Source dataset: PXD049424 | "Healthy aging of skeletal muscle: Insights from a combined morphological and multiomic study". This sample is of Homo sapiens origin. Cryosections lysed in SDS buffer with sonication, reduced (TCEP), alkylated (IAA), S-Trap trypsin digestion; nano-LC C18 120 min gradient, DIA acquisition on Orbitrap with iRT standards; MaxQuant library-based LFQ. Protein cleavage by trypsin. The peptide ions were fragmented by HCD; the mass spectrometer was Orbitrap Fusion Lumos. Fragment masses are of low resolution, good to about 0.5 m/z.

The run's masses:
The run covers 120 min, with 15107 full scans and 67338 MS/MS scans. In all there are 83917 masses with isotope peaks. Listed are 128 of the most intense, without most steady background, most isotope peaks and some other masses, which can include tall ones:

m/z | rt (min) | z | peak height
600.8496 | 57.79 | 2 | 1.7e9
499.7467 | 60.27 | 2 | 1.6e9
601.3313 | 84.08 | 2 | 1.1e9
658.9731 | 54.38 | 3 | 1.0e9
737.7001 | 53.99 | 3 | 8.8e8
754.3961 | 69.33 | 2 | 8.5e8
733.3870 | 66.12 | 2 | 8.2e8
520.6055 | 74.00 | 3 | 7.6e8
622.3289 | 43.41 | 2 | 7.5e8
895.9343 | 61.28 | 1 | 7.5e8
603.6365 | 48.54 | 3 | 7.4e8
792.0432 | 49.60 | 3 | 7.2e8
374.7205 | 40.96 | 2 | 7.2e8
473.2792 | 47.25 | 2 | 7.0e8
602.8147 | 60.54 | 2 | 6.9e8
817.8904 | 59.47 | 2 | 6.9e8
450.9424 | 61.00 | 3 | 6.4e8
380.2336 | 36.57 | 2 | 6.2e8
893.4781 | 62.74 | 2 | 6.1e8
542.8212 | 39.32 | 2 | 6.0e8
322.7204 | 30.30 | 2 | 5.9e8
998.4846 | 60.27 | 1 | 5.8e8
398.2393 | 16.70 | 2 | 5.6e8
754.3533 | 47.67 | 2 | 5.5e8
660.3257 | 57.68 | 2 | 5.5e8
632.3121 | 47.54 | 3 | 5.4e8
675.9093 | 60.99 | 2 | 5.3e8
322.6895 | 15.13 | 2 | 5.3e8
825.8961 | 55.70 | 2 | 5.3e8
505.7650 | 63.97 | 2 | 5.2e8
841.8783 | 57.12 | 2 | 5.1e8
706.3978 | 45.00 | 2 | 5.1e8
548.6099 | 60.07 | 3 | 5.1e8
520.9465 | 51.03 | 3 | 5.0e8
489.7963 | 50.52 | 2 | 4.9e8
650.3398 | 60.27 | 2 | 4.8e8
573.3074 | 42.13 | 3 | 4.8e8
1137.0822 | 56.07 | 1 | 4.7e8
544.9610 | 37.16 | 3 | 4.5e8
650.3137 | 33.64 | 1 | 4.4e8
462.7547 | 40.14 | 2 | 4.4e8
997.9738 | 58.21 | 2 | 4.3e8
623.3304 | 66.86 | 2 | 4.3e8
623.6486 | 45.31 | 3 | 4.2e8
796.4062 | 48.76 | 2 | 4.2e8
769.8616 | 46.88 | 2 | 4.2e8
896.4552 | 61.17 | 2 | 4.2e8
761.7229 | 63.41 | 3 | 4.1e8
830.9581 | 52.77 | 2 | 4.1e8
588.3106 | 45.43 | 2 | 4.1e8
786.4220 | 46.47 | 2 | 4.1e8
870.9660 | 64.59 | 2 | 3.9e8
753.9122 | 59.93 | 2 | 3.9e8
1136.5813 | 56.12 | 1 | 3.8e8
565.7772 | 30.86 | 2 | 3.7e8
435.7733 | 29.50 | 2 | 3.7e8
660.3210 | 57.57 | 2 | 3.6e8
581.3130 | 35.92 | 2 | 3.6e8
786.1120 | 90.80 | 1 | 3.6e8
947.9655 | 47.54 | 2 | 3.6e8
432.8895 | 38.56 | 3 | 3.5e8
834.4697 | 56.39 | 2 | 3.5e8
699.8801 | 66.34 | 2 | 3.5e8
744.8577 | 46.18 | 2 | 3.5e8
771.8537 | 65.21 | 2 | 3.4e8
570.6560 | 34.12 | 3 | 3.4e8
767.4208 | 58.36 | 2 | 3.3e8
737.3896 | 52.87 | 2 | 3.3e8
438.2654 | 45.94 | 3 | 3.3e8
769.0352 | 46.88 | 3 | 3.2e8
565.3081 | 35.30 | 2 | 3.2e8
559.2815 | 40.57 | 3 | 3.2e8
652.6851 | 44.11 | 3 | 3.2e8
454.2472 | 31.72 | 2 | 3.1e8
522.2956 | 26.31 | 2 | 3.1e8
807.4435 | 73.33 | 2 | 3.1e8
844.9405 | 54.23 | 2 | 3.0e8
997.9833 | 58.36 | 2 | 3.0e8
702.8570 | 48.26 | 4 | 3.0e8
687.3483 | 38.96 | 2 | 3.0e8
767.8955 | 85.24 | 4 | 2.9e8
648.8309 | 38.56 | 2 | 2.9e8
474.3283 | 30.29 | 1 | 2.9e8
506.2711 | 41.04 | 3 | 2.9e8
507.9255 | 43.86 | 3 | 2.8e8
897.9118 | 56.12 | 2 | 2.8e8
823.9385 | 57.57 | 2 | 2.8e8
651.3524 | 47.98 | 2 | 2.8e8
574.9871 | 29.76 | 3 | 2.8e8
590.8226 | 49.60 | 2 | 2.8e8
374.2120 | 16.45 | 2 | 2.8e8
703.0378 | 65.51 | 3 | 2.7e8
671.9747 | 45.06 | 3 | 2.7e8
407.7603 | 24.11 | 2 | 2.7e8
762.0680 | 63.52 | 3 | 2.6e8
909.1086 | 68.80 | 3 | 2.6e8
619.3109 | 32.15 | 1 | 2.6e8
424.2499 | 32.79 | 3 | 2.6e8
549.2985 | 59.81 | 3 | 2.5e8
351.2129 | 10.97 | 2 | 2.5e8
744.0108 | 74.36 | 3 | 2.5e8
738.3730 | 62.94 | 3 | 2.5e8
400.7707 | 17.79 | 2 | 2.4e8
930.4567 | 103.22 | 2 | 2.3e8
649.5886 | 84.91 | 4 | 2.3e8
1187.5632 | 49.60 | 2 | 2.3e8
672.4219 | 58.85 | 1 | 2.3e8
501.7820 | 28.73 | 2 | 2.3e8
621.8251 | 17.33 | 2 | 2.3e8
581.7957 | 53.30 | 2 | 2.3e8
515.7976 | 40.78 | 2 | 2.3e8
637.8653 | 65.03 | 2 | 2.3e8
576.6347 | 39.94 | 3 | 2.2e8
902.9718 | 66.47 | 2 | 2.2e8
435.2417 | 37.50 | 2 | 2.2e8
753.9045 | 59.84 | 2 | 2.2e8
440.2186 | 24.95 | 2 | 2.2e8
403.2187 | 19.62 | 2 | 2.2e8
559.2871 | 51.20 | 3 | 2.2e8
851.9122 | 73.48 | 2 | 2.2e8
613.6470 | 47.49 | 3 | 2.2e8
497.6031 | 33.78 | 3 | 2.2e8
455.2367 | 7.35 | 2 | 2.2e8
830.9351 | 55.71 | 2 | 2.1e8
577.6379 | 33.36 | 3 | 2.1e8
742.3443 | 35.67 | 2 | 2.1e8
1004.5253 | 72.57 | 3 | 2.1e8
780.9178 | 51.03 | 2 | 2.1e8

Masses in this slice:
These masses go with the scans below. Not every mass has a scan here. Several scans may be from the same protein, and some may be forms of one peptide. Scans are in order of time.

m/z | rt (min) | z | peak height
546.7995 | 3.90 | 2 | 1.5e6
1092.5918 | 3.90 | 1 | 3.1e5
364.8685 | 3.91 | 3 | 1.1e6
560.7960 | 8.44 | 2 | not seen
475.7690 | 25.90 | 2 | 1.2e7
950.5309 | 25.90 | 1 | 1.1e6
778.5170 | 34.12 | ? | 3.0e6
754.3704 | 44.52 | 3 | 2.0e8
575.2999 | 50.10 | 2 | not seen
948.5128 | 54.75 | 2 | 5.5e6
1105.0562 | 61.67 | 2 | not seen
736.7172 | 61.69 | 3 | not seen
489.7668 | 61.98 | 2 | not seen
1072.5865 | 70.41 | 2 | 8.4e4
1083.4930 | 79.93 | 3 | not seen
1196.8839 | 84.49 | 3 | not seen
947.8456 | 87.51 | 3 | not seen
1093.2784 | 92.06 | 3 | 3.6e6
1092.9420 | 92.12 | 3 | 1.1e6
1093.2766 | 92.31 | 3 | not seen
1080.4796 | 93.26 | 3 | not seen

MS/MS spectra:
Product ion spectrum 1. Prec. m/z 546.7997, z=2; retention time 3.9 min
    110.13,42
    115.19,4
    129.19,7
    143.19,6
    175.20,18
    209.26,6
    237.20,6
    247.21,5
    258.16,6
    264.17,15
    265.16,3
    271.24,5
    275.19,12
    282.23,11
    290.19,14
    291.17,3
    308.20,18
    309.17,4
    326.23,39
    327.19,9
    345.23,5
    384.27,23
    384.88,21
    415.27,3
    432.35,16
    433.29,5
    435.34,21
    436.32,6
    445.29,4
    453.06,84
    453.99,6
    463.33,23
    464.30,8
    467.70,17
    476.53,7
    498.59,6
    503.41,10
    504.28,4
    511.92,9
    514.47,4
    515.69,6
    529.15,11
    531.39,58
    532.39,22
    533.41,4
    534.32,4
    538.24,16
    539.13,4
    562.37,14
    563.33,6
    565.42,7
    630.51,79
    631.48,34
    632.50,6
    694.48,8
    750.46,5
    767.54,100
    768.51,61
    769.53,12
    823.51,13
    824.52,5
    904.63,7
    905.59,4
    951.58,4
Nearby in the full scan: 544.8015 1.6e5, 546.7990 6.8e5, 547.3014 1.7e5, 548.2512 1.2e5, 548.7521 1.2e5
Peptide call: STHHVVSGLR (0.99)
From: Titin (TTN, Q8WZ42)
Marked peaks:
    110.13,42 "immonium H"
    115.19,4 "?"
    129.19,7 "?"
    143.19,6 "?"
    175.20,18 "y1"
    209.26,6 "?"
    237.20,6 "?"
    247.21,5 "?"
    258.16,6 "?"
    264.17,15 "?"
    265.16,3 "?"
    271.24,5 "y2-NH3"
    275.19,12 "?"
    282.23,11 "?"
    290.19,14 "?"
    291.17,3 "?"
    308.20,18 "b3-H2O"
    309.17,4 "?"
    326.23,39 "b3"
    327.19,9 "?"
    345.23,5 "y3"
    384.27,23 "y7++"
    384.88,21 "?"
    415.27,3 "y4-NH3"
    432.35,16 "y4"
    433.29,5 "y4 13C"
    435.34,21 "a4"
    436.32,6 "?"
    445.29,4 "b4-H2O"
    453.06,84 "y8++"
    453.99,6 "?"
    463.33,23 "b4"
    464.30,8 "b4 13C"
    467.70,17 "?"
    476.53,7 "?"
    498.59,6 "?"
    503.41,10 "y9++"
    504.28,4 "?"
    511.92,9 "?"
    514.47,4 "y5-NH3"
    515.69,6 "?"
    529.15,11 "?"
    531.39,58 "y5"
    532.39,22 "y5 13C"
    533.41,4 "?"
    534.32,4 "?"
    538.24,16 "?"
    539.13,4 "?"
    562.37,14 "b5"
    563.33,6 "b5 13C"
    565.42,7 "?"
    630.51,79 "y6"
    631.48,34 "y6 13C"
    632.50,6 "?"
    694.48,8 "?"
    750.46,5 "y7-NH3"
    767.54,100 "y7"
    768.51,61 "y7 13C"
    769.53,12 "?"
    823.51,13 "?"
    824.52,5 "?"
    904.63,7 "y8"
    905.59,4 "y8 13C"
    951.58,4 "?"

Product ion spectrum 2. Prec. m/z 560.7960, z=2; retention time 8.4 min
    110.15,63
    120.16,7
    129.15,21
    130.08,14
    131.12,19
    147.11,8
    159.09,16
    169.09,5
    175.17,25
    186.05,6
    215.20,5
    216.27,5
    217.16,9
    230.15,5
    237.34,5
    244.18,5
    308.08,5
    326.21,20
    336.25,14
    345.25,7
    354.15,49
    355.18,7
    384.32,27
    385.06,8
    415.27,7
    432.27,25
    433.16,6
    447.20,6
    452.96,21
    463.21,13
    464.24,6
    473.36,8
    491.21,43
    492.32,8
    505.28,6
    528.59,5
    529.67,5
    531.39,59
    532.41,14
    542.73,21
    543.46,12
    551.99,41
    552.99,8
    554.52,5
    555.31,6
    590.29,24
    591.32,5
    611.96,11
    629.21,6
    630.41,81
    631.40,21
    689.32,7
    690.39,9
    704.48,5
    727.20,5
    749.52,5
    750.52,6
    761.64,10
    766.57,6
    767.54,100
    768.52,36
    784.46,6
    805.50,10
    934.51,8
Against scan 1, this peptide measures about 27.99 Da heavier. Shared peaks include scan 1's y1, y3, y4, y5, y6, y7, y7++ and y8++. Shifted by that mass: scan 1's b3 to 354.15, b4 to 491.21, b5 to 590.29.
Peptide call: (fo)-STHHVVSGLR (0.85)
From: Titin (TTN, Q8WZ42)
Marked peaks:
    110.15,63 "immonium H"
    120.16,7 "?"
    129.15,21 "?"
    130.08,14 "?"
    131.12,19 "?"
    147.11,8 "?"
    159.09,16 "?"
    169.09,5 "?"
    175.17,25 "y1"
    186.05,6 "?"
    215.20,5 "?"
    216.27,5 "?"
    217.16,9 "b2"
    230.15,5 "?"
    237.34,5 "?"
    244.18,5 "?"
    308.08,5 "?"
    326.21,20 "a3"
    336.25,14 "b3-H2O"
    345.25,7 "y3"
    354.15,49 "b3"
    355.18,7 "b3 13C"
    384.32,27 "y7++"
    385.06,8 "?"
    415.27,7 "y4-NH3"
    432.27,25 "y4"
    433.16,6 "y4 13C"
    447.20,6 "?"
    452.96,21 "y8++"
    463.21,13 "a4"
    464.24,6 "?"
    473.36,8 "?"
    491.21,43 "b4"
    492.32,8 "b4 13C"
    505.28,6 "?"
    528.59,5 "?"
    529.67,5 "?"
    531.39,59 "y5"
    532.41,14 "y5 13C"
    542.73,21 "?"
    543.46,12 "?"
    551.99,41 "precursor-H2O++"
    552.99,8 "?"
    554.52,5 "?"
    555.31,6 "?"
    590.29,24 "b5"
    591.32,5 "b5 13C"
    611.96,11 "?"
    629.21,6 "?"
    630.41,81 "y6"
    631.40,21 "y6 13C"
    689.32,7 "b6"
    690.39,9 "?"
    704.48,5 "?"
    727.20,5 "?"
    749.52,5 "y7-H2O"
    750.52,6 "y7-NH3"
    761.64,10 "?"
    766.57,6 "?"
    767.54,100 "y7"
    768.52,36 "y7 13C"
    784.46,6 "?"
    805.50,10 "?"
    934.51,8 "?"

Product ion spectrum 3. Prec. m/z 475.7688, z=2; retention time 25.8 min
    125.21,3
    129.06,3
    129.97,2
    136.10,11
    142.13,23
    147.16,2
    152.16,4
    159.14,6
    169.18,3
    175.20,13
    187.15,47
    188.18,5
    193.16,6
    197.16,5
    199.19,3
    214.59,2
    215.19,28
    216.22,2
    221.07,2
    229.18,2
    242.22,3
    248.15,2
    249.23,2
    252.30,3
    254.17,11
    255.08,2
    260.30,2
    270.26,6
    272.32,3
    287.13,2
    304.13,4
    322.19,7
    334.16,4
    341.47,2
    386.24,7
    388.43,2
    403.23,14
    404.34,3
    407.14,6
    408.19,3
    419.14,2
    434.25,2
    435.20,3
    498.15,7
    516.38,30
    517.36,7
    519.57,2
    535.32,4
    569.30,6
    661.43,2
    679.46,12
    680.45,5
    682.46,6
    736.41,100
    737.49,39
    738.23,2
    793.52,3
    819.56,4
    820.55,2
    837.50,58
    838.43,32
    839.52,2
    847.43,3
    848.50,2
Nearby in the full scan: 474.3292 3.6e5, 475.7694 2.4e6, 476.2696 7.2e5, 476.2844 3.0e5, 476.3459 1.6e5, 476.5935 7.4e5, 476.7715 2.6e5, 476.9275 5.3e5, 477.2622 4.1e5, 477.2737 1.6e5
Peptide call: ITGYIVER (0.99)
From: Titin (TTN, Q8WZ42)
Marked peaks:
    125.21,3 "?"
    129.06,3 "?"
    129.97,2 "?"
    136.10,11 "immonium Y"
    142.13,23 "?"
    147.16,2 "?"
    152.16,4 "?"
    159.14,6 "?"
    169.18,3 "?"
    175.20,13 "y1"
    187.15,47 "a2"
    188.18,5 "?"
    193.16,6 "?"
    197.16,5 "b2-H2O"
    199.19,3 "?"
    214.59,2 "?"
    215.19,28 "b2"
    216.22,2 "?"
    221.07,2 "?"
    229.18,2 "?"
    242.22,3 "?"
    248.15,2 "?"
    249.23,2 "?"
    252.30,3 "?"
    254.17,11 "b3-H2O"
    255.08,2 "?"
    260.30,2 "?"
    270.26,6 "?"
    272.32,3 "b3"
    287.13,2 "?"
    304.13,4 "y2"
    322.19,7 "?"
    334.16,4 "?"
    341.47,2 "?"
    386.24,7 "y3-NH3"
    388.43,2 "?"
    403.23,14 "y3"
    404.34,3 "y3 13C"
    407.14,6 "?"
    408.19,3 "?"
    419.14,2 "?"
    434.25,2 "?"
    435.20,3 "b4"
    498.15,7 "?"
    516.38,30 "y4"
    517.36,7 "y4 13C"
    519.57,2 "?"
    535.32,4 "?"
    569.30,6 "?"
    661.43,2 "y5-H2O"
    679.46,12 "y5"
    680.45,5 "y5 13C"
    682.46,6 "?"
    736.41,100 "y6"
    737.49,39 "y6 13C"
    738.23,2 "?"
    793.52,3 "?"
    819.56,4 "y7-H2O"
    820.55,2 "?"
    837.50,58 "y7"
    838.43,32 "y7 13C"
    839.52,2 "?"
    847.43,3 "?"
    848.50,2 "?"

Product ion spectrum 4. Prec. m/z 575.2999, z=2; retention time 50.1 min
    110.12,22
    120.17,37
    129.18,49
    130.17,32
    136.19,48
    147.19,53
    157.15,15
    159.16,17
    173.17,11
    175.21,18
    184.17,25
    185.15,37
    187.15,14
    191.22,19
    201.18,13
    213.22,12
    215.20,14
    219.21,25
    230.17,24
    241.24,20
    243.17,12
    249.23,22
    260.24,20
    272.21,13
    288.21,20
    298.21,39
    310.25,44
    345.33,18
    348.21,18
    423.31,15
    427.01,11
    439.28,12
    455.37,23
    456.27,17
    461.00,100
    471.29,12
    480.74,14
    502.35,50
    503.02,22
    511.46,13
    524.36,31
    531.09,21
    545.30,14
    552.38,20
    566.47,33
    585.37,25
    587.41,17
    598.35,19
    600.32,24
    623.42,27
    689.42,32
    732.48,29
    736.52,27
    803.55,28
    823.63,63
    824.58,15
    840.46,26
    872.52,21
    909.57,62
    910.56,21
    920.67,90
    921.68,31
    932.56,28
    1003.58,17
Peptide call: (fo)-VIGYHLEYK (0.85)
From: Titin (TTN, Q8WZ42)
Marked peaks:
    110.12,22 "immonium H"
    120.17,37 "?"
    129.18,49 "y1-H2O"
    130.17,32 "?"
    136.19,48 "immonium Y"
    147.19,53 "y1"
    157.15,15 "?"
    159.16,17 "?"
    173.17,11 "?"
    175.21,18 "?"
    184.17,25 "?"
    185.15,37 "?"
    187.15,14 "?"
    191.22,19 "?"
    201.18,13 "?"
    213.22,12 "a2"
    215.20,14 "?"
    219.21,25 "?"
    230.17,24 "?"
    241.24,20 "b2"
    243.17,12 "?"
    249.23,22 "?"
    260.24,20 "?"
    272.21,13 "?"
    288.21,20 "?"
    298.21,39 "b3"
    310.25,44 "y2"
    345.33,18 "y5++"
    348.21,18 "?"
    423.31,15 "?"
    427.01,11 "y6++"
    439.28,12 "y3"
    455.37,23 "y7++"
    456.27,17 "?"
    461.00,100 "?"
    471.29,12 "?"
    480.74,14 "?"
    502.35,50 "b8++"
    503.02,22 "?"
    511.46,13 "?"
    524.36,31 "?"
    531.09,21 "?"
    545.30,14 "?"
    552.38,20 "y4"
    566.47,33 "precursor-H2O++"
    585.37,25 "?"
    587.41,17 "?"
    598.35,19 "b5"
    600.32,24 "?"
    623.42,27 "?"
    689.42,32 "y5"
    732.48,29 "?"
    736.52,27 "?"
    803.55,28 "?"
    823.63,63 "?"
    824.58,15 "?"
    840.46,26 "b7"
    872.52,21 "?"
    909.57,62 "y7"
    910.56,21 "y7 13C"
    920.67,90 "?"
    921.68,31 "?"
    932.56,28 "?"
    1003.58,17 "b8"

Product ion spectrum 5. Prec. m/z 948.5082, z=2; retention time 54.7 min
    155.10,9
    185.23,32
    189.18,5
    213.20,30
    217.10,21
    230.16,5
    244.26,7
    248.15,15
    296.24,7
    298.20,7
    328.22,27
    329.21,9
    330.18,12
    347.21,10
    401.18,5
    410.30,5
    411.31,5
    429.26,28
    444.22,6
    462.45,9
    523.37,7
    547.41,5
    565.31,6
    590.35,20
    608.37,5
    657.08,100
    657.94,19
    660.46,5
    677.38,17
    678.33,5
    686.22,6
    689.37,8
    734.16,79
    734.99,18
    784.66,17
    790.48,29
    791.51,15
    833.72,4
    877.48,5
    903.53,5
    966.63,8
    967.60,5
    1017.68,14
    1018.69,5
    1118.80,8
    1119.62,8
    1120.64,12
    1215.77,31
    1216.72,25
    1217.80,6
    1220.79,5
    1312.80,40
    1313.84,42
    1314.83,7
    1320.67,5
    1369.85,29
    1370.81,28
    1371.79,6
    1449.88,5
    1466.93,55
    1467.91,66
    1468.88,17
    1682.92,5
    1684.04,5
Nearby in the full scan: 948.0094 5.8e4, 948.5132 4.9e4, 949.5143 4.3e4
Peptide call: VLDTPGPPTNITVQDVTK with an M+1 precursor (0.85)
From: Titin (TTN, Q8WZ42)
Marked peaks:
    155.10,9 "?"
    185.23,32 "a2"
    189.18,5 "?"
    213.20,30 "b2"
    217.10,21 "?"
    230.16,5 "y2-H2O"
    244.26,7 "?"
    248.15,15 "y2"
    296.24,7 "?"
    298.20,7 "?"
    328.22,27 "b3"
    329.21,9 "?"
    330.18,12 "y3-NH3"
    347.21,10 "y3"
    401.18,5 "a4"
    410.30,5 "?"
    411.31,5 "b4-H2O"
    429.26,28 "b4"
    444.22,6 "y4-H2O"
    462.45,9 "y4"
    523.37,7 "?"
    547.41,5 "?"
    565.31,6 "b6-H2O"
    590.35,20 "y5"
    608.37,5 "y11++"
    657.08,100 "y12++"
    657.94,19 "?"
    660.46,5 "?"
    677.38,17 "?"
    678.33,5 "?"
    686.22,6 "?"
    689.37,8 "y6"
    734.16,79 "y14++"
    734.99,18 "?"
    784.66,17 "y15++"
    790.48,29 "y7"
    791.51,15 "y7 13C"
    833.72,4 "?"
    877.48,5 "?"
    903.53,5 "y8"
    966.63,8 "?"
    967.60,5 "?"
    1017.68,14 "y9"
    1018.69,5 "y9 13C"
    1118.80,8 "y10"
    1119.62,8 "?"
    1120.64,12 "?"
    1215.77,31 "y11"
    1216.72,25 "y11 13C"
    1217.80,6 "?"
    1220.79,5 "?"
    1312.80,40 "y12"
    1313.84,42 "?"
    1314.83,7 "?"
    1320.67,5 "?"
    1369.85,29 "y13"
    1370.81,28 "y13 13C"
    1371.79,6 "?"
    1449.88,5 "y14-NH3"
    1466.93,55 "y14"
    1467.91,66 "?"
    1468.88,17 "?"
    1682.92,5 "y16"
    1684.04,5 "y16 13C"

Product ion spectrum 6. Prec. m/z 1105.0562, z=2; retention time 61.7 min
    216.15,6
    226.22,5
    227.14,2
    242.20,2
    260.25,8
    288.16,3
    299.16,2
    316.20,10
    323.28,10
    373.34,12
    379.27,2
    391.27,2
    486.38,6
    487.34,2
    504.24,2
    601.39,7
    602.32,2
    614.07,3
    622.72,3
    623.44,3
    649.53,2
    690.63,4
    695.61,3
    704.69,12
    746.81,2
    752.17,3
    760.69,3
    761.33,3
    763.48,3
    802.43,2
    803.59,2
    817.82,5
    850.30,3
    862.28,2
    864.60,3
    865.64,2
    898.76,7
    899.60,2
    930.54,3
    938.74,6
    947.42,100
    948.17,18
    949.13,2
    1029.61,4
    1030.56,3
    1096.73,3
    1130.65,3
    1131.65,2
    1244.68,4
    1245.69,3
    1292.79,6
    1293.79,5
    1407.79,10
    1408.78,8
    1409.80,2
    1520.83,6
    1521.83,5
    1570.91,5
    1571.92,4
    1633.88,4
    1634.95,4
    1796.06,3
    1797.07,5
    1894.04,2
Peptide call: WEPPKYDGGSQ(deam)VTNYILLK (0.55) or WEPPKYDGGSQVTN(deam)YILLK (0.20)
Positional isomers that this scan does not fully resolve.
From: Titin (TTN, Q8WZ42), if the peptide is right
Marked peaks, assuming the first:
    216.15,6 "?"
    226.22,5 "?"
    227.14,2 "?"
    242.20,2 "y2-H2O"
    260.25,8 "y2"
    288.16,3 "a2"
    299.16,2 "b2-NH3"
    316.20,10 "b2"
    323.28,10 "?"
    373.34,12 "y3"
    379.27,2 "?"
    391.27,2 "?"
    486.38,6 "y4"
    487.34,2 "y4 13C"
    504.24,2 "?"
    601.39,7 "?"
    602.32,2 "?"
    614.07,3 "?"
    622.72,3 "?"
    623.44,3 "?"
    649.53,2 "y5"
    690.63,4 "?"
    695.61,3 "?"
    704.69,12 "y13++"
    746.81,2 "?"
    752.17,3 "?"
    760.69,3 "?"
    761.33,3 "?"
    763.48,3 "y6"
    802.43,2 "?"
    803.59,2 "?"
    817.82,5 "?"
    850.30,3 "?"
    862.28,2 "?"
    864.60,3 "y7"
    865.64,2 "y7 13C"
    898.76,7 "?"
    899.60,2 "?"
    930.54,3 "?"
    938.74,6 "?"
    947.42,100 "y17++"
    948.17,18 "?"
    949.13,2 "?"
    1029.61,4 "?"
    1030.56,3 "b9"
    1096.73,3 "?"
    1130.65,3 "?"
    1131.65,2 "?"
    1244.68,4 "?"
    1245.69,3 "?"
    1292.79,6 "?"
    1293.79,5 "?"
    1407.79,10 "?"
    1408.78,8 "?"
    1409.80,2 "?"
    1520.83,6 "?"
    1521.83,5 "?"
    1570.91,5 "?"
    1571.92,4 "?"
    1633.88,4 "?"
    1634.95,4 "?"
    1796.06,3 "?"
    1797.07,5 "y16"
    1894.04,2 "y17"

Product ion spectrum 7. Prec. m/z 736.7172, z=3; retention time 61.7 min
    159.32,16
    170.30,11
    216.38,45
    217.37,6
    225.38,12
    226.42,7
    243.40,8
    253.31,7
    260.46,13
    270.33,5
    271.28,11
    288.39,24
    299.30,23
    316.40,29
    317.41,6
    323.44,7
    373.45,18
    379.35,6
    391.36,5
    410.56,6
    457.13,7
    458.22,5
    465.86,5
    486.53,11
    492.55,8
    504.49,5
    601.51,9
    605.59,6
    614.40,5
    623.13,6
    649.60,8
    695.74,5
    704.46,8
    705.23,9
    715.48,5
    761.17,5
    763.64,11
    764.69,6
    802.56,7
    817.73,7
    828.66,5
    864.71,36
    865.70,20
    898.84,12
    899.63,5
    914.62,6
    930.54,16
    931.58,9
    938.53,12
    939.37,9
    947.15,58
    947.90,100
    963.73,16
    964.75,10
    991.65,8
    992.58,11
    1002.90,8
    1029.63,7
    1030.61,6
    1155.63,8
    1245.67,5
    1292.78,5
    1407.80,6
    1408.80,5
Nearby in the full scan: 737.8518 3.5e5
Peptide call: WEPPKYDGGSQVTNYILLK (0.99)
From: Titin (TTN, Q8WZ42)
Marked peaks:
    159.32,16 "immonium W"
    170.30,11 "?"
    216.38,45 "?"
    217.37,6 "?"
    225.38,12 "?"
    226.42,7 "?"
    243.40,8 "y2-NH3"
    253.31,7 "?"
    260.46,13 "y2"
    270.33,5 "?"
    271.28,11 "?"
    288.39,24 "a2"
    299.30,23 "?"
    316.40,29 "?"
    317.41,6 "?"
    323.44,7 "?"
    373.45,18 "y3"
    379.35,6 "?"
    391.36,5 "?"
    410.56,6 "?"
    457.13,7 "?"
    458.22,5 "?"
    465.86,5 "?"
    486.53,11 "y4"
    492.55,8 "?"
    504.49,5 "?"
    601.51,9 "?"
    605.59,6 "?"
    614.40,5 "b11-H2O++"
    623.13,6 "?"
    649.60,8 "y5"
    695.74,5 "?"
    704.46,8 "y13++"
    705.23,9 "?"
    715.48,5 "?"
    761.17,5 "?"
    763.64,11 "y6"
    764.69,6 "y6 13C"
    802.56,7 "?"
    817.73,7 "?"
    828.66,5 "?"
    864.71,36 "y7"
    865.70,20 "y7 13C"
    898.84,12 "y16++"
    899.63,5 "?"
    914.62,6 "?"
    930.54,16 "?"
    931.58,9 "?"
    938.53,12 "?"
    939.37,9 "?"
    947.15,58 "y17++"
    947.90,100 "?"
    963.73,16 "y8"
    964.75,10 "y8 13C"
    991.65,8 "?"
    992.58,11 "?"
    1002.90,8 "?"
    1029.63,7 "?"
    1030.61,6 "b9"
    1155.63,8 "?"
    1245.67,5 "b11"
    1292.78,5 "y12"
    1407.80,6 "y13"
    1408.80,5 "y13 13C"

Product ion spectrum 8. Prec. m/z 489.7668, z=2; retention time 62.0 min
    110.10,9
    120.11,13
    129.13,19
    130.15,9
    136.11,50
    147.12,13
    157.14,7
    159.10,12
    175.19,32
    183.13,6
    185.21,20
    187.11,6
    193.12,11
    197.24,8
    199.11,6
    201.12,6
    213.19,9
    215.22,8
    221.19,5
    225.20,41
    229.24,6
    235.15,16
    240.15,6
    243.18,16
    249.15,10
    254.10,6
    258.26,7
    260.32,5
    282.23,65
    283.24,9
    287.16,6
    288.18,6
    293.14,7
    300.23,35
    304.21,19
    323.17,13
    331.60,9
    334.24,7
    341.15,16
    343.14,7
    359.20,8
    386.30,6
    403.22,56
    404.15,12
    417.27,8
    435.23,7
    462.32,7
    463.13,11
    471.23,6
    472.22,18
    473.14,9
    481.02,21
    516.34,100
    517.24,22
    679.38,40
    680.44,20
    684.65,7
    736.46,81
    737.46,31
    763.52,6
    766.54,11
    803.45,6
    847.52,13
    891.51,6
Compared with scan 3, this peptide measures about 28.00 Da heavier. The peaks in common include that scan's y1, y2, y3, y4, y5 and y6. Shifted by that mass: scan 3's b2 to 243.18, b3 to 300.23, b4 to 463.13.
Peptide call: (fo)-ITGYIVER (0.85)
From: Titin (TTN, Q8WZ42)
Marked peaks:
    110.10,9 "?"
    120.11,13 "?"
    129.13,19 "?"
    130.15,9 "?"
    136.11,50 "immonium Y"
    147.12,13 "?"
    157.14,7 "y1-H2O"
    159.10,12 "?"
    175.19,32 "y1"
    183.13,6 "?"
    185.21,20 "?"
    187.11,6 "?"
    193.12,11 "?"
    197.24,8 "?"
    199.11,6 "?"
    201.12,6 "?"
    213.19,9 "?"
    215.22,8 "a2"
    221.19,5 "?"
    225.20,41 "b2-H2O"
    229.24,6 "?"
    235.15,16 "?"
    240.15,6 "?"
    243.18,16 "b2"
    249.15,10 "?"
    254.10,6 "?"
    258.26,7 "?"
    260.32,5 "?"
    282.23,65 "b3-H2O"
    283.24,9 "?"
    287.16,6 "y2-NH3"
    288.18,6 "?"
    293.14,7 "?"
    300.23,35 "b3"
    304.21,19 "y2"
    323.17,13 "?"
    331.60,9 "?"
    334.24,7 "?"
    341.15,16 "?"
    343.14,7 "?"
    359.20,8 "?"
    386.30,6 "y3-NH3"
    403.22,56 "y3"
    404.15,12 "y3 13C"
    417.27,8 "?"
    435.23,7 "a4"
    462.32,7 "?"
    463.13,11 "b4"
    471.23,6 "?"
    472.22,18 "?"
    473.14,9 "?"
    481.02,21 "precursor-H2O++"
    516.34,100 "y4"
    517.24,22 "y4 13C"
    679.38,40 "y5"
    680.44,20 "y5 13C"
    684.65,7 "?"
    736.46,81 "y6"
    737.46,31 "y6 13C"
    763.52,6 "?"
    766.54,11 "?"
    803.45,6 "?"
    847.52,13 "?"
    891.51,6 "?"

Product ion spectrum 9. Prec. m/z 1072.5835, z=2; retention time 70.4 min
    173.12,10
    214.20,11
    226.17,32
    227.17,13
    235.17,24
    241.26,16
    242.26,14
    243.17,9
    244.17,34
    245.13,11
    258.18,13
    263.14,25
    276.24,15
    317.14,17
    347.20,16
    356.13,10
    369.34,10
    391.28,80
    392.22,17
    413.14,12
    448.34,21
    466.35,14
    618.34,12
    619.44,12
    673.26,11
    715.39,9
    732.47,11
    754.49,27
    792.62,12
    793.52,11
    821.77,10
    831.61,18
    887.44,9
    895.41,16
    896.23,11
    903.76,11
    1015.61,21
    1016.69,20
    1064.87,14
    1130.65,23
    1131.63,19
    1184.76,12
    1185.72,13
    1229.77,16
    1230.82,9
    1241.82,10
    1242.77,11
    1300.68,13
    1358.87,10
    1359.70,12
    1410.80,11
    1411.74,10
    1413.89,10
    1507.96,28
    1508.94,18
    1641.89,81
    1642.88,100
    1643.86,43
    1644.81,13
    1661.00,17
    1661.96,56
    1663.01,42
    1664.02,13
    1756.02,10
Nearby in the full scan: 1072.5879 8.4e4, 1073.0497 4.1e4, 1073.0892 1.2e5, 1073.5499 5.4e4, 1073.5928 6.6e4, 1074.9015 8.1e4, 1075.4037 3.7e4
Peptide call: (fo)-VLDKPGPPAGPLEINGLTAEK (0.80)
From: Titin (TTN, Q8WZ42), if the peptide is right
Marked peaks:
    173.12,10 "?"
    214.20,11 "?"
    226.17,32 "?"
    227.17,13 "?"
    235.17,24 "?"
    241.26,16 "b2"
    242.26,14 "?"
    243.17,9 "?"
    244.17,34 "?"
    245.13,11 "?"
    258.18,13 "y2-H2O"
    263.14,25 "?"
    276.24,15 "y2"
    317.14,17 "?"
    347.20,16 "y3"
    356.13,10 "b3"
    369.34,10 "?"
    391.28,80 "?"
    392.22,17 "?"
    413.14,12 "?"
    448.34,21 "y4"
    466.35,14 "b4-H2O"
    618.34,12 "y6"
    619.44,12 "?"
    673.26,11 "?"
    715.39,9 "y7-NH3"
    732.47,11 "y7"
    754.49,27 "?"
    792.62,12 "b16++"
    793.52,11 "?"
    821.77,10 "?"
    831.61,18 "?"
    887.44,9 "?"
    895.41,16 "y18++"
    896.23,11 "?"
    903.76,11 "b9"
    1015.61,21 "?"
    1016.69,20 "?"
    1064.87,14 "?"
    1130.65,23 "?"
    1131.63,19 "?"
    1184.76,12 "y11"
    1185.72,13 "?"
    1229.77,16 "?"
    1230.82,9 "?"
    1241.82,10 "y12"
    1242.77,11 "?"
    1300.68,13 "?"
    1358.87,10 "?"
    1359.70,12 "?"
    1410.80,11 "?"
    1411.74,10 "?"
    1413.89,10 "?"
    1507.96,28 "?"
    1508.94,18 "?"
    1641.89,81 "?"
    1642.88,100 "?"
    1643.86,43 "?"
    1644.81,13 "?"
    1661.00,17 "y17"
    1661.96,56 "?"
    1663.01,42 "?"
    1664.02,13 "?"
    1756.02,10 "?"

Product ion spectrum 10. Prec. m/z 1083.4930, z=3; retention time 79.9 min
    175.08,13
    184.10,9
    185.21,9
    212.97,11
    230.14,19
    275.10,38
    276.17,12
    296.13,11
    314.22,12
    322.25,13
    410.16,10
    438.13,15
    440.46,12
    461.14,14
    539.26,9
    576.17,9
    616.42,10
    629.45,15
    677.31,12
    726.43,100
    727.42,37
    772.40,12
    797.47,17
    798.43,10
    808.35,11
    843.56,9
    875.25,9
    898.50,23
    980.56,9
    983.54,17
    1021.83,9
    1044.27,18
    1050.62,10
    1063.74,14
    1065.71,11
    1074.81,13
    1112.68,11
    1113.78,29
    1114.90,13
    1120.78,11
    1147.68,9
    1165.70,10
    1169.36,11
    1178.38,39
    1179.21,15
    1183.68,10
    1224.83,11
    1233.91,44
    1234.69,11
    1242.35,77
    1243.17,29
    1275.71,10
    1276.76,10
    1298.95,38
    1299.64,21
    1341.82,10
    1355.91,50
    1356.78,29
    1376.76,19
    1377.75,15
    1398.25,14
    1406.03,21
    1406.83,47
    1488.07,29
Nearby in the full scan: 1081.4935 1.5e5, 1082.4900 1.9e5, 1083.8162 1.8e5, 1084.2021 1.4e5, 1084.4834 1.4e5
Peptide call: C(cam)NYTNIQETYFEVTELTEDQRYEFR (0.99)
From: Titin (TTN, Q8WZ42)
Marked peaks:
    175.08,13 "y1"
    184.10,9 "?"
    185.21,9 "?"
    212.97,11 "?"
    230.14,19 "?"
    275.10,38 "b2"
    276.17,12 "?"
    296.13,11 "?"
    314.22,12 "?"
    322.25,13 "y2"
    410.16,10 "a3"
    438.13,15 "b3"
    440.46,12 "?"
    461.14,14 "?"
    539.26,9 "b4"
    576.17,9 "?"
    616.42,10 "?"
    629.45,15 "?"
    677.31,12 "?"
    726.43,100 "?"
    727.42,37 "?"
    772.40,12 "?"
    797.47,17 "?"
    798.43,10 "?"
    808.35,11 "?"
    843.56,9 "y13++"
    875.25,9 "?"
    898.50,23 "y6"
    980.56,9 "?"
    983.54,17 "?"
    1021.83,9 "?"
    1044.27,18 "?"
    1050.62,10 "?"
    1063.74,14 "?"
    1065.71,11 "?"
    1074.81,13 "?"
    1112.68,11 "?"
    1113.78,29 "y17++"
    1114.90,13 "?"
    1120.78,11 "?"
    1147.68,9 "?"
    1165.70,10 "?"
    1169.36,11 "?"
    1178.38,39 "y18++"
    1179.21,15 "?"
    1183.68,10 "?"
    1224.83,11 "?"
    1233.91,44 "?"
    1234.69,11 "?"
    1242.35,77 "y19++"
    1243.17,29 "?"
    1275.71,10 "?"
    1276.76,10 "?"
    1298.95,38 "y20++"
    1299.64,21 "?"
    1341.82,10 "?"
    1355.91,50 "y21++"
    1356.78,29 "?"
    1376.76,19 "?"
    1377.75,15 "?"
    1398.25,14 "?"
    1406.03,21 "?"
    1406.83,47 "?"
    1488.07,29 "y23++"

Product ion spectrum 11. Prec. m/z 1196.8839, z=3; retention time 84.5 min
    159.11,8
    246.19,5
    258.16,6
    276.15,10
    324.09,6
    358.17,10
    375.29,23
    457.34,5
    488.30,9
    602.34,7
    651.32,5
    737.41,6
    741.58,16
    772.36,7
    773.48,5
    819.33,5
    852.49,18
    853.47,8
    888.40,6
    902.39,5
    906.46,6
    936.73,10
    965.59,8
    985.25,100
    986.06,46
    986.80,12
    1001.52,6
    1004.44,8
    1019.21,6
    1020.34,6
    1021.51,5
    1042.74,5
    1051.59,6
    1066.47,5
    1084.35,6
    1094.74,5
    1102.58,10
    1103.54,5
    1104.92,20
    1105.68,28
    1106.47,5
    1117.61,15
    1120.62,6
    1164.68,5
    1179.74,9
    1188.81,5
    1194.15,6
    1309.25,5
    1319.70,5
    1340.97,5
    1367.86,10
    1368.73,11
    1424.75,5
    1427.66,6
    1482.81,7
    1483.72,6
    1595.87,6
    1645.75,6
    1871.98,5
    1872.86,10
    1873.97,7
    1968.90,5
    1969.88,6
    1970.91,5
Peptide call: IDEVSC(cam)DSITISWNPPEYDGGC(cam)QISNYIVEK (0.99)
From: Titin (TTN, Q8WZ42)
Marked peaks:
    159.11,8 "immonium W"
    246.19,5 "?"
    258.16,6 "y2-H2O"
    276.15,10 "y2"
    324.09,6 "?"
    358.17,10 "b3"
    375.29,23 "y3"
    457.34,5 "b4"
    488.30,9 "y4"
    602.34,7 "?"
    651.32,5 "y5"
    737.41,6 "?"
    741.58,16 "?"
    772.36,7 "?"
    773.48,5 "?"
    819.33,5 "b7"
    852.49,18 "y7"
    853.47,8 "y7 13C"
    888.40,6 "?"
    902.39,5 "?"
    906.46,6 "b8"
    936.73,10 "y16++"
    965.59,8 "y8"
    985.25,100 "y17++"
    986.06,46 "?"
    986.80,12 "?"
    1001.52,6 "b9-H2O"
    1004.44,8 "?"
    1019.21,6 "?"
    1020.34,6 "?"
    1021.51,5 "?"
    1042.74,5 "?"
    1051.59,6 "?"
    1066.47,5 "?"
    1084.35,6 "?"
    1094.74,5 "?"
    1102.58,10 "b19-H2O++ or b10-H2O"
    1103.54,5 "?"
    1104.92,20 "?"
    1105.68,28 "?"
    1106.47,5 "?"
    1117.61,15 "?"
    1120.62,6 "b10"
    1164.68,5 "?"
    1179.74,9 "?"
    1188.81,5 "?"
    1194.15,6 "?"
    1309.25,5 "?"
    1319.70,5 "?"
    1340.97,5 "?"
    1367.86,10 "y12"
    1368.73,11 "?"
    1424.75,5 "?"
    1427.66,6 "?"
    1482.81,7 "y13"
    1483.72,6 "y13 13C"
    1595.87,6 "?"
    1645.75,6 "y14"
    1871.98,5 "y16"
    1872.86,10 "?"
    1873.97,7 "?"
    1968.90,5 "y17"
    1969.88,6 "y17 13C"
    1970.91,5 "?"

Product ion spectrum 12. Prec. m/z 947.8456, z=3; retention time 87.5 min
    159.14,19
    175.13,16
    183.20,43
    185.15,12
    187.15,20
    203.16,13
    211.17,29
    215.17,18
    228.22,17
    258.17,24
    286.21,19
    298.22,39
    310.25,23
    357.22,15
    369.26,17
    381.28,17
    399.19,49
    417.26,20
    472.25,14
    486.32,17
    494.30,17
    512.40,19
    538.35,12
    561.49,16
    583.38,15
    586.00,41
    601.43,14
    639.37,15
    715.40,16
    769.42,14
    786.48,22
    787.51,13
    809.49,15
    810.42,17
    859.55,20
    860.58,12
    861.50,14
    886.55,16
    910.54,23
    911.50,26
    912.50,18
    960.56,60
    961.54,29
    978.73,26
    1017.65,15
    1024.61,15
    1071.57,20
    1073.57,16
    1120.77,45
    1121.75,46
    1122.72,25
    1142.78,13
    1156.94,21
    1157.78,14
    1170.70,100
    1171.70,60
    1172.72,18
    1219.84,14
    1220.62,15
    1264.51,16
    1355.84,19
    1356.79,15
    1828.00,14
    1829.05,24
Peptide call: TTITIAWVKPLFDGGAPITGYTVEYK (0.99)
From: Titin (TTN, Q8WZ42)
Marked peaks:
    159.14,19 "immonium W"
    175.13,16 "a2"
    183.20,43 "?"
    185.15,12 "b2-H2O"
    187.15,20 "?"
    203.16,13 "b2"
    211.17,29 "?"
    215.17,18 "?"
    228.22,17 "?"
    258.17,24 "?"
    286.21,19 "?"
    298.22,39 "b3-H2O"
    310.25,23 "y2"
    357.22,15 "?"
    369.26,17 "?"
    381.28,17 "?"
    399.19,49 "?"
    417.26,20 "b4"
    472.25,14 "?"
    486.32,17 "?"
    494.30,17 "?"
    512.40,19 "b5-H2O"
    538.35,12 "y4"
    561.49,16 "?"
    583.38,15 "b6-H2O"
    586.00,41 "y10++"
    601.43,14 "b6"
    639.37,15 "y5"
    715.40,16 "?"
    769.42,14 "b7-H2O"
    786.48,22 "?"
    787.51,13 "?"
    809.49,15 "y15++ or y22+++"
    810.42,17 "?"
    859.55,20 "y7"
    860.58,12 "y7 13C"
    861.50,14 "?"
    886.55,16 "b8"
    910.54,23 "?"
    911.50,26 "?"
    912.50,18 "?"
    960.56,60 "y8"
    961.54,29 "y8 13C"
    978.73,26 "y18++"
    1017.65,15 "?"
    1024.61,15 "?"
    1071.57,20 "?"
    1073.57,16 "y9"
    1120.77,45 "y20++"
    1121.75,46 "?"
    1122.72,25 "?"
    1142.78,13 "?"
    1156.94,21 "y21++"
    1157.78,14 "?"
    1170.70,100 "y10"
    1171.70,60 "y10 13C"
    1172.72,18 "?"
    1219.84,14 "?"
    1220.62,15 "?"
    1264.51,16 "?"
    1355.84,19 "y13"
    1356.79,15 "y13 13C"
    1828.00,14 "y17"
    1829.05,24 "?"

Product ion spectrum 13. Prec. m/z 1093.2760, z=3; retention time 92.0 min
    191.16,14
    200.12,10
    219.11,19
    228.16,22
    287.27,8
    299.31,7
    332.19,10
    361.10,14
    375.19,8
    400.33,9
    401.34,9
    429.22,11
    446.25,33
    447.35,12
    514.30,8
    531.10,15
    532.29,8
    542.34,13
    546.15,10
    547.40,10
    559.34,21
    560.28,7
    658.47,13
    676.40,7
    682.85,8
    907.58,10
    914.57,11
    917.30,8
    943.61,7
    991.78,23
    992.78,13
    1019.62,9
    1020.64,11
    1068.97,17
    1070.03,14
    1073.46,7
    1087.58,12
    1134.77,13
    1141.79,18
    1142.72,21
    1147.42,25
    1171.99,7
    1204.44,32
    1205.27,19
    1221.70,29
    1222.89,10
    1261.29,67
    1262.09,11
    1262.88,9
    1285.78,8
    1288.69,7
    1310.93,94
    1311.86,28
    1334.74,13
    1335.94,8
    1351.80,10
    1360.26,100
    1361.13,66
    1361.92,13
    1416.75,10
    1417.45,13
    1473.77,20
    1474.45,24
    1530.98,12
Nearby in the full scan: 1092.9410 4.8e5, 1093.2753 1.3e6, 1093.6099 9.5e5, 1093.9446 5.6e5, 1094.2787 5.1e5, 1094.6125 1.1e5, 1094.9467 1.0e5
Peptide call: unknown

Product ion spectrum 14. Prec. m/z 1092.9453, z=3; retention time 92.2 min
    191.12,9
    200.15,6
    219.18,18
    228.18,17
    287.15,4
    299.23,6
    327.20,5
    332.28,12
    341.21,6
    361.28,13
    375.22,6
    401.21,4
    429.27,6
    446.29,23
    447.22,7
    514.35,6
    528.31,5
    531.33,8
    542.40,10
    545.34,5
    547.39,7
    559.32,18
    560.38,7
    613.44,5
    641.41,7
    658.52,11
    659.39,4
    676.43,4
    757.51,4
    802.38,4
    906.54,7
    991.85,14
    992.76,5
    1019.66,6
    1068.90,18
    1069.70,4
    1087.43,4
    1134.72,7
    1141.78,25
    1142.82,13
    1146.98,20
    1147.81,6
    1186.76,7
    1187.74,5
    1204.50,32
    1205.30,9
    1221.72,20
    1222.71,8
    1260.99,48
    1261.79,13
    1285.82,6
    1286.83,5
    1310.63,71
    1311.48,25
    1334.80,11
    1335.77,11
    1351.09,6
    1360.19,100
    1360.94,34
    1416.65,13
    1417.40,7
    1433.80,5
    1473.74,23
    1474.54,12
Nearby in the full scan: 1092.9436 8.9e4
Peptide call: AFINIVVLDRPGPPTGPVVISDITEESVTLK (0.99)
From: Titin (TTN, Q8WZ42)
Marked peaks:
    191.12,9 "a2"
    200.15,6 "?"
    219.18,18 "b2"
    228.18,17 "?"
    287.15,4 "?"
    299.23,6 "?"
    327.20,5 "?"
    332.28,12 "b3"
    341.21,6 "?"
    361.28,13 "y3"
    375.22,6 "?"
    401.21,4 "?"
    429.27,6 "b4-NH3"
    446.29,23 "b4"
    447.22,7 "b4 13C"
    514.35,6 "?"
    528.31,5 "?"
    531.33,8 "?"
    542.40,10 "b5-NH3"
    545.34,5 "?"
    547.39,7 "y5"
    559.32,18 "b5"
    560.38,7 "b5 13C"
    613.44,5 "?"
    641.41,7 "b6-NH3"
    658.52,11 "b6"
    659.39,4 "?"
    676.43,4 "y6"
    757.51,4 "b7"
    802.38,4 "?"
    906.54,7 "y8"
    991.85,14 "y19++"
    992.76,5 "?"
    1019.66,6 "y9"
    1068.90,18 "y21++"
    1069.70,4 "?"
    1087.43,4 "?"
    1134.72,7 "y10"
    1141.78,25 "b10"
    1142.82,13 "b10 13C"
    1146.98,20 "y22++"
    1147.81,6 "?"
    1186.76,7 "?"
    1187.74,5 "?"
    1204.50,32 "y23++"
    1205.30,9 "?"
    1221.72,20 "y11"
    1222.71,8 "y11 13C"
    1260.99,48 "y24++"
    1261.79,13 "?"
    1285.82,6 "?"
    1286.83,5 "?"
    1310.63,71 "y25++"
    1311.48,25 "?"
    1334.80,11 "y12"
    1335.77,11 "y12 13C"
    1351.09,6 "?"
    1360.19,100 "y26++"
    1360.94,34 "?"
    1416.65,13 "y27++"
    1417.40,7 "?"
    1433.80,5 "y13"
    1473.74,23 "y28++"
    1474.54,12 "?"

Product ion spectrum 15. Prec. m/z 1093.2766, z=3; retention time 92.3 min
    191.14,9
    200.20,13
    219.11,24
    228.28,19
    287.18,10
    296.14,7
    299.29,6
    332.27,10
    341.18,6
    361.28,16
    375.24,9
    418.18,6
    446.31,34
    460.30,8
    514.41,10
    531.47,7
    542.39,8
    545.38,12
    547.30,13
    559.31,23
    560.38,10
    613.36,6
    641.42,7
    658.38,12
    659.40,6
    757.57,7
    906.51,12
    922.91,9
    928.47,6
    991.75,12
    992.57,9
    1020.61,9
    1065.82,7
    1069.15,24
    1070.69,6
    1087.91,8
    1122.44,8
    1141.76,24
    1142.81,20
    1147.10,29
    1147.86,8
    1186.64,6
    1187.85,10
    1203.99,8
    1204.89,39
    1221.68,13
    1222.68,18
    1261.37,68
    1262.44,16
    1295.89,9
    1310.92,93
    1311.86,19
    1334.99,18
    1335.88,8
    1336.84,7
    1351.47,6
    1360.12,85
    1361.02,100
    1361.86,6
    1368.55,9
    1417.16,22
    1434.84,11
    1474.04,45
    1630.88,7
Peptide call: none found

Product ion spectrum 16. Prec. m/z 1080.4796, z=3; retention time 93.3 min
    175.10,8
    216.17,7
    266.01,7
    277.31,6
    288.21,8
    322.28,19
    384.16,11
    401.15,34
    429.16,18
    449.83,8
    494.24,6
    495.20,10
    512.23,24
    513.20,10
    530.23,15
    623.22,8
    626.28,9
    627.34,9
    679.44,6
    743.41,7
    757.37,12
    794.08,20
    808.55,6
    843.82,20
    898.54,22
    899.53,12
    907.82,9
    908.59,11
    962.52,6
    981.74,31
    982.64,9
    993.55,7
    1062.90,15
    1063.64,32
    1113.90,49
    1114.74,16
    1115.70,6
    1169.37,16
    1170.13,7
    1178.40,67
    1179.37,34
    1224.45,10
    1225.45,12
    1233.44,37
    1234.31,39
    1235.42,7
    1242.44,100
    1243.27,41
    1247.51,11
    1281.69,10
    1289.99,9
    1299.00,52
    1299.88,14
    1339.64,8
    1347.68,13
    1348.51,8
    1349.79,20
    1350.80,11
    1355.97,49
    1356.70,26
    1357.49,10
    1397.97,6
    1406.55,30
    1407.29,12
Against scan 10, the neutral mass is about 9.04 Da lighter. Shared peaks include scan 10's y1, y2, y6, y13++, y18++, y19++, y20++ and y21++. Shifted by that mass: scan 10's b2 to 266.01, b3 to 429.16, b4 to 530.23.
Peptide call: C(triox)NYTNIQETYFEVTELTEDQRYEFR (0.85)
From: Titin (TTN, Q8WZ42)
Marked peaks:
    175.10,8 "y1"
    216.17,7 "?"
    266.01,7 "b2"
    277.31,6 "?"
    288.21,8 "?"
    322.28,19 "y2"
    384.16,11 "?"
    401.15,34 "a3"
    429.16,18 "b3"
    449.83,8 "y6++"
    494.24,6 "?"
    495.20,10 "?"
    512.23,24 "b4-H2O"
    513.20,10 "?"
    530.23,15 "b4"
    623.22,8 "?"
    626.28,9 "b5-H2O"
    627.34,9 "?"
    679.44,6 "?"
    743.41,7 "y11++"
    757.37,12 "b6"
    794.08,20 "y12++"
    808.55,6 "?"
    843.82,20 "y13++"
    898.54,22 "y6"
    899.53,12 "y6 13C"
    907.82,9 "y14++"
    908.59,11 "?"
    962.52,6 "?"
    981.74,31 "y15++"
    982.64,9 "?"
    993.55,7 "?"
    1062.90,15 "y16++"
    1063.64,32 "?"
    1113.90,49 "y17++ or b18++"
    1114.74,16 "?"
    1115.70,6 "?"
    1169.37,16 "?"
    1170.13,7 "?"
    1178.40,67 "y18++"
    1179.37,34 "?"
    1224.45,10 "?"
    1225.45,12 "?"
    1233.44,37 "?"
    1234.31,39 "?"
    1235.42,7 "?"
    1242.44,100 "y19++"
    1243.27,41 "?"
    1247.51,11 "?"
    1281.69,10 "?"
    1289.99,9 "?"
    1299.00,52 "y20++"
    1299.88,14 "?"
    1339.64,8 "y10-NH3"
    1347.68,13 "?"
    1348.51,8 "?"
    1349.79,20 "?"
    1350.80,11 "?"
    1355.97,49 "y21++"
    1356.70,26 "y10"
    1357.49,10 "?"
    1397.97,6 "?"
    1406.55,30 "y22++"
    1407.29,12 "?"

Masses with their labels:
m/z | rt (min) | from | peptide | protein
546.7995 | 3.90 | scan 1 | STHHVVSGLR | TTN
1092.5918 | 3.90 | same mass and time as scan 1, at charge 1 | STHHVVSGLR | TTN
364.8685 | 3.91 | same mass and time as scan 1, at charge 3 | STHHVVSGLR | TTN
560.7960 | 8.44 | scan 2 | (fo)-STHHVVSGLR | TTN
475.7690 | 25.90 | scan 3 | ITGYIVER | TTN
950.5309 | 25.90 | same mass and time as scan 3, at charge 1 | ITGYIVER | TTN
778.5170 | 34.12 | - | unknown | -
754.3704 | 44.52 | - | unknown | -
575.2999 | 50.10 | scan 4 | (fo)-VIGYHLEYK | TTN
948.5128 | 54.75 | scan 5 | VLDTPGPPTNITVQDVTK with an M+1 precursor | TTN
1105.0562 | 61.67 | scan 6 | WEPPKYDGGSQ(deam)VTNYILLK (uncertain) | TTN, if the peptide is right
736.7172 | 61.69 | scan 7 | WEPPKYDGGSQVTNYILLK | TTN
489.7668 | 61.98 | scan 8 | (fo)-ITGYIVER | TTN
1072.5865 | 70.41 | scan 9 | (fo)-VLDKPGPPAGPLEINGLTAEK (uncertain) | TTN, if the peptide is right
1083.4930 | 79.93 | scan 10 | C(cam)NYTNIQETYFEVTELTEDQRYEFR | TTN
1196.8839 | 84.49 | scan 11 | IDEVSC(cam)DSITISWNPPEYDGGC(cam)QISNYIVEK | TTN
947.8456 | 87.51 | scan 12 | TTITIAWVKPLFDGGAPITGYTVEYK | TTN
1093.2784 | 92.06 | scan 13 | unknown | -
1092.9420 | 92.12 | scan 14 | AFINIVVLDRPGPPTGPVVISDITEESVTLK | TTN
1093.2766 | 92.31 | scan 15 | unknown | -
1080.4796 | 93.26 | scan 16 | C(triox)NYTNIQETYFEVTELTEDQRYEFR | TTN

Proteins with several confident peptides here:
- Scans 1, 2, 3, 4, 5, 7, 8, 10, 11, 12, 14 and 16: 9 peptides of Titin (TTN, Q8WZ42). These scans cover residues 26423-26453, 26545-26553, 26643-26650, 26661-26685, 27025-27050, 27201-27218, 27356-27365 and 27487-27536 of its 34350 residues. Scans 6 and 9 may belong here too.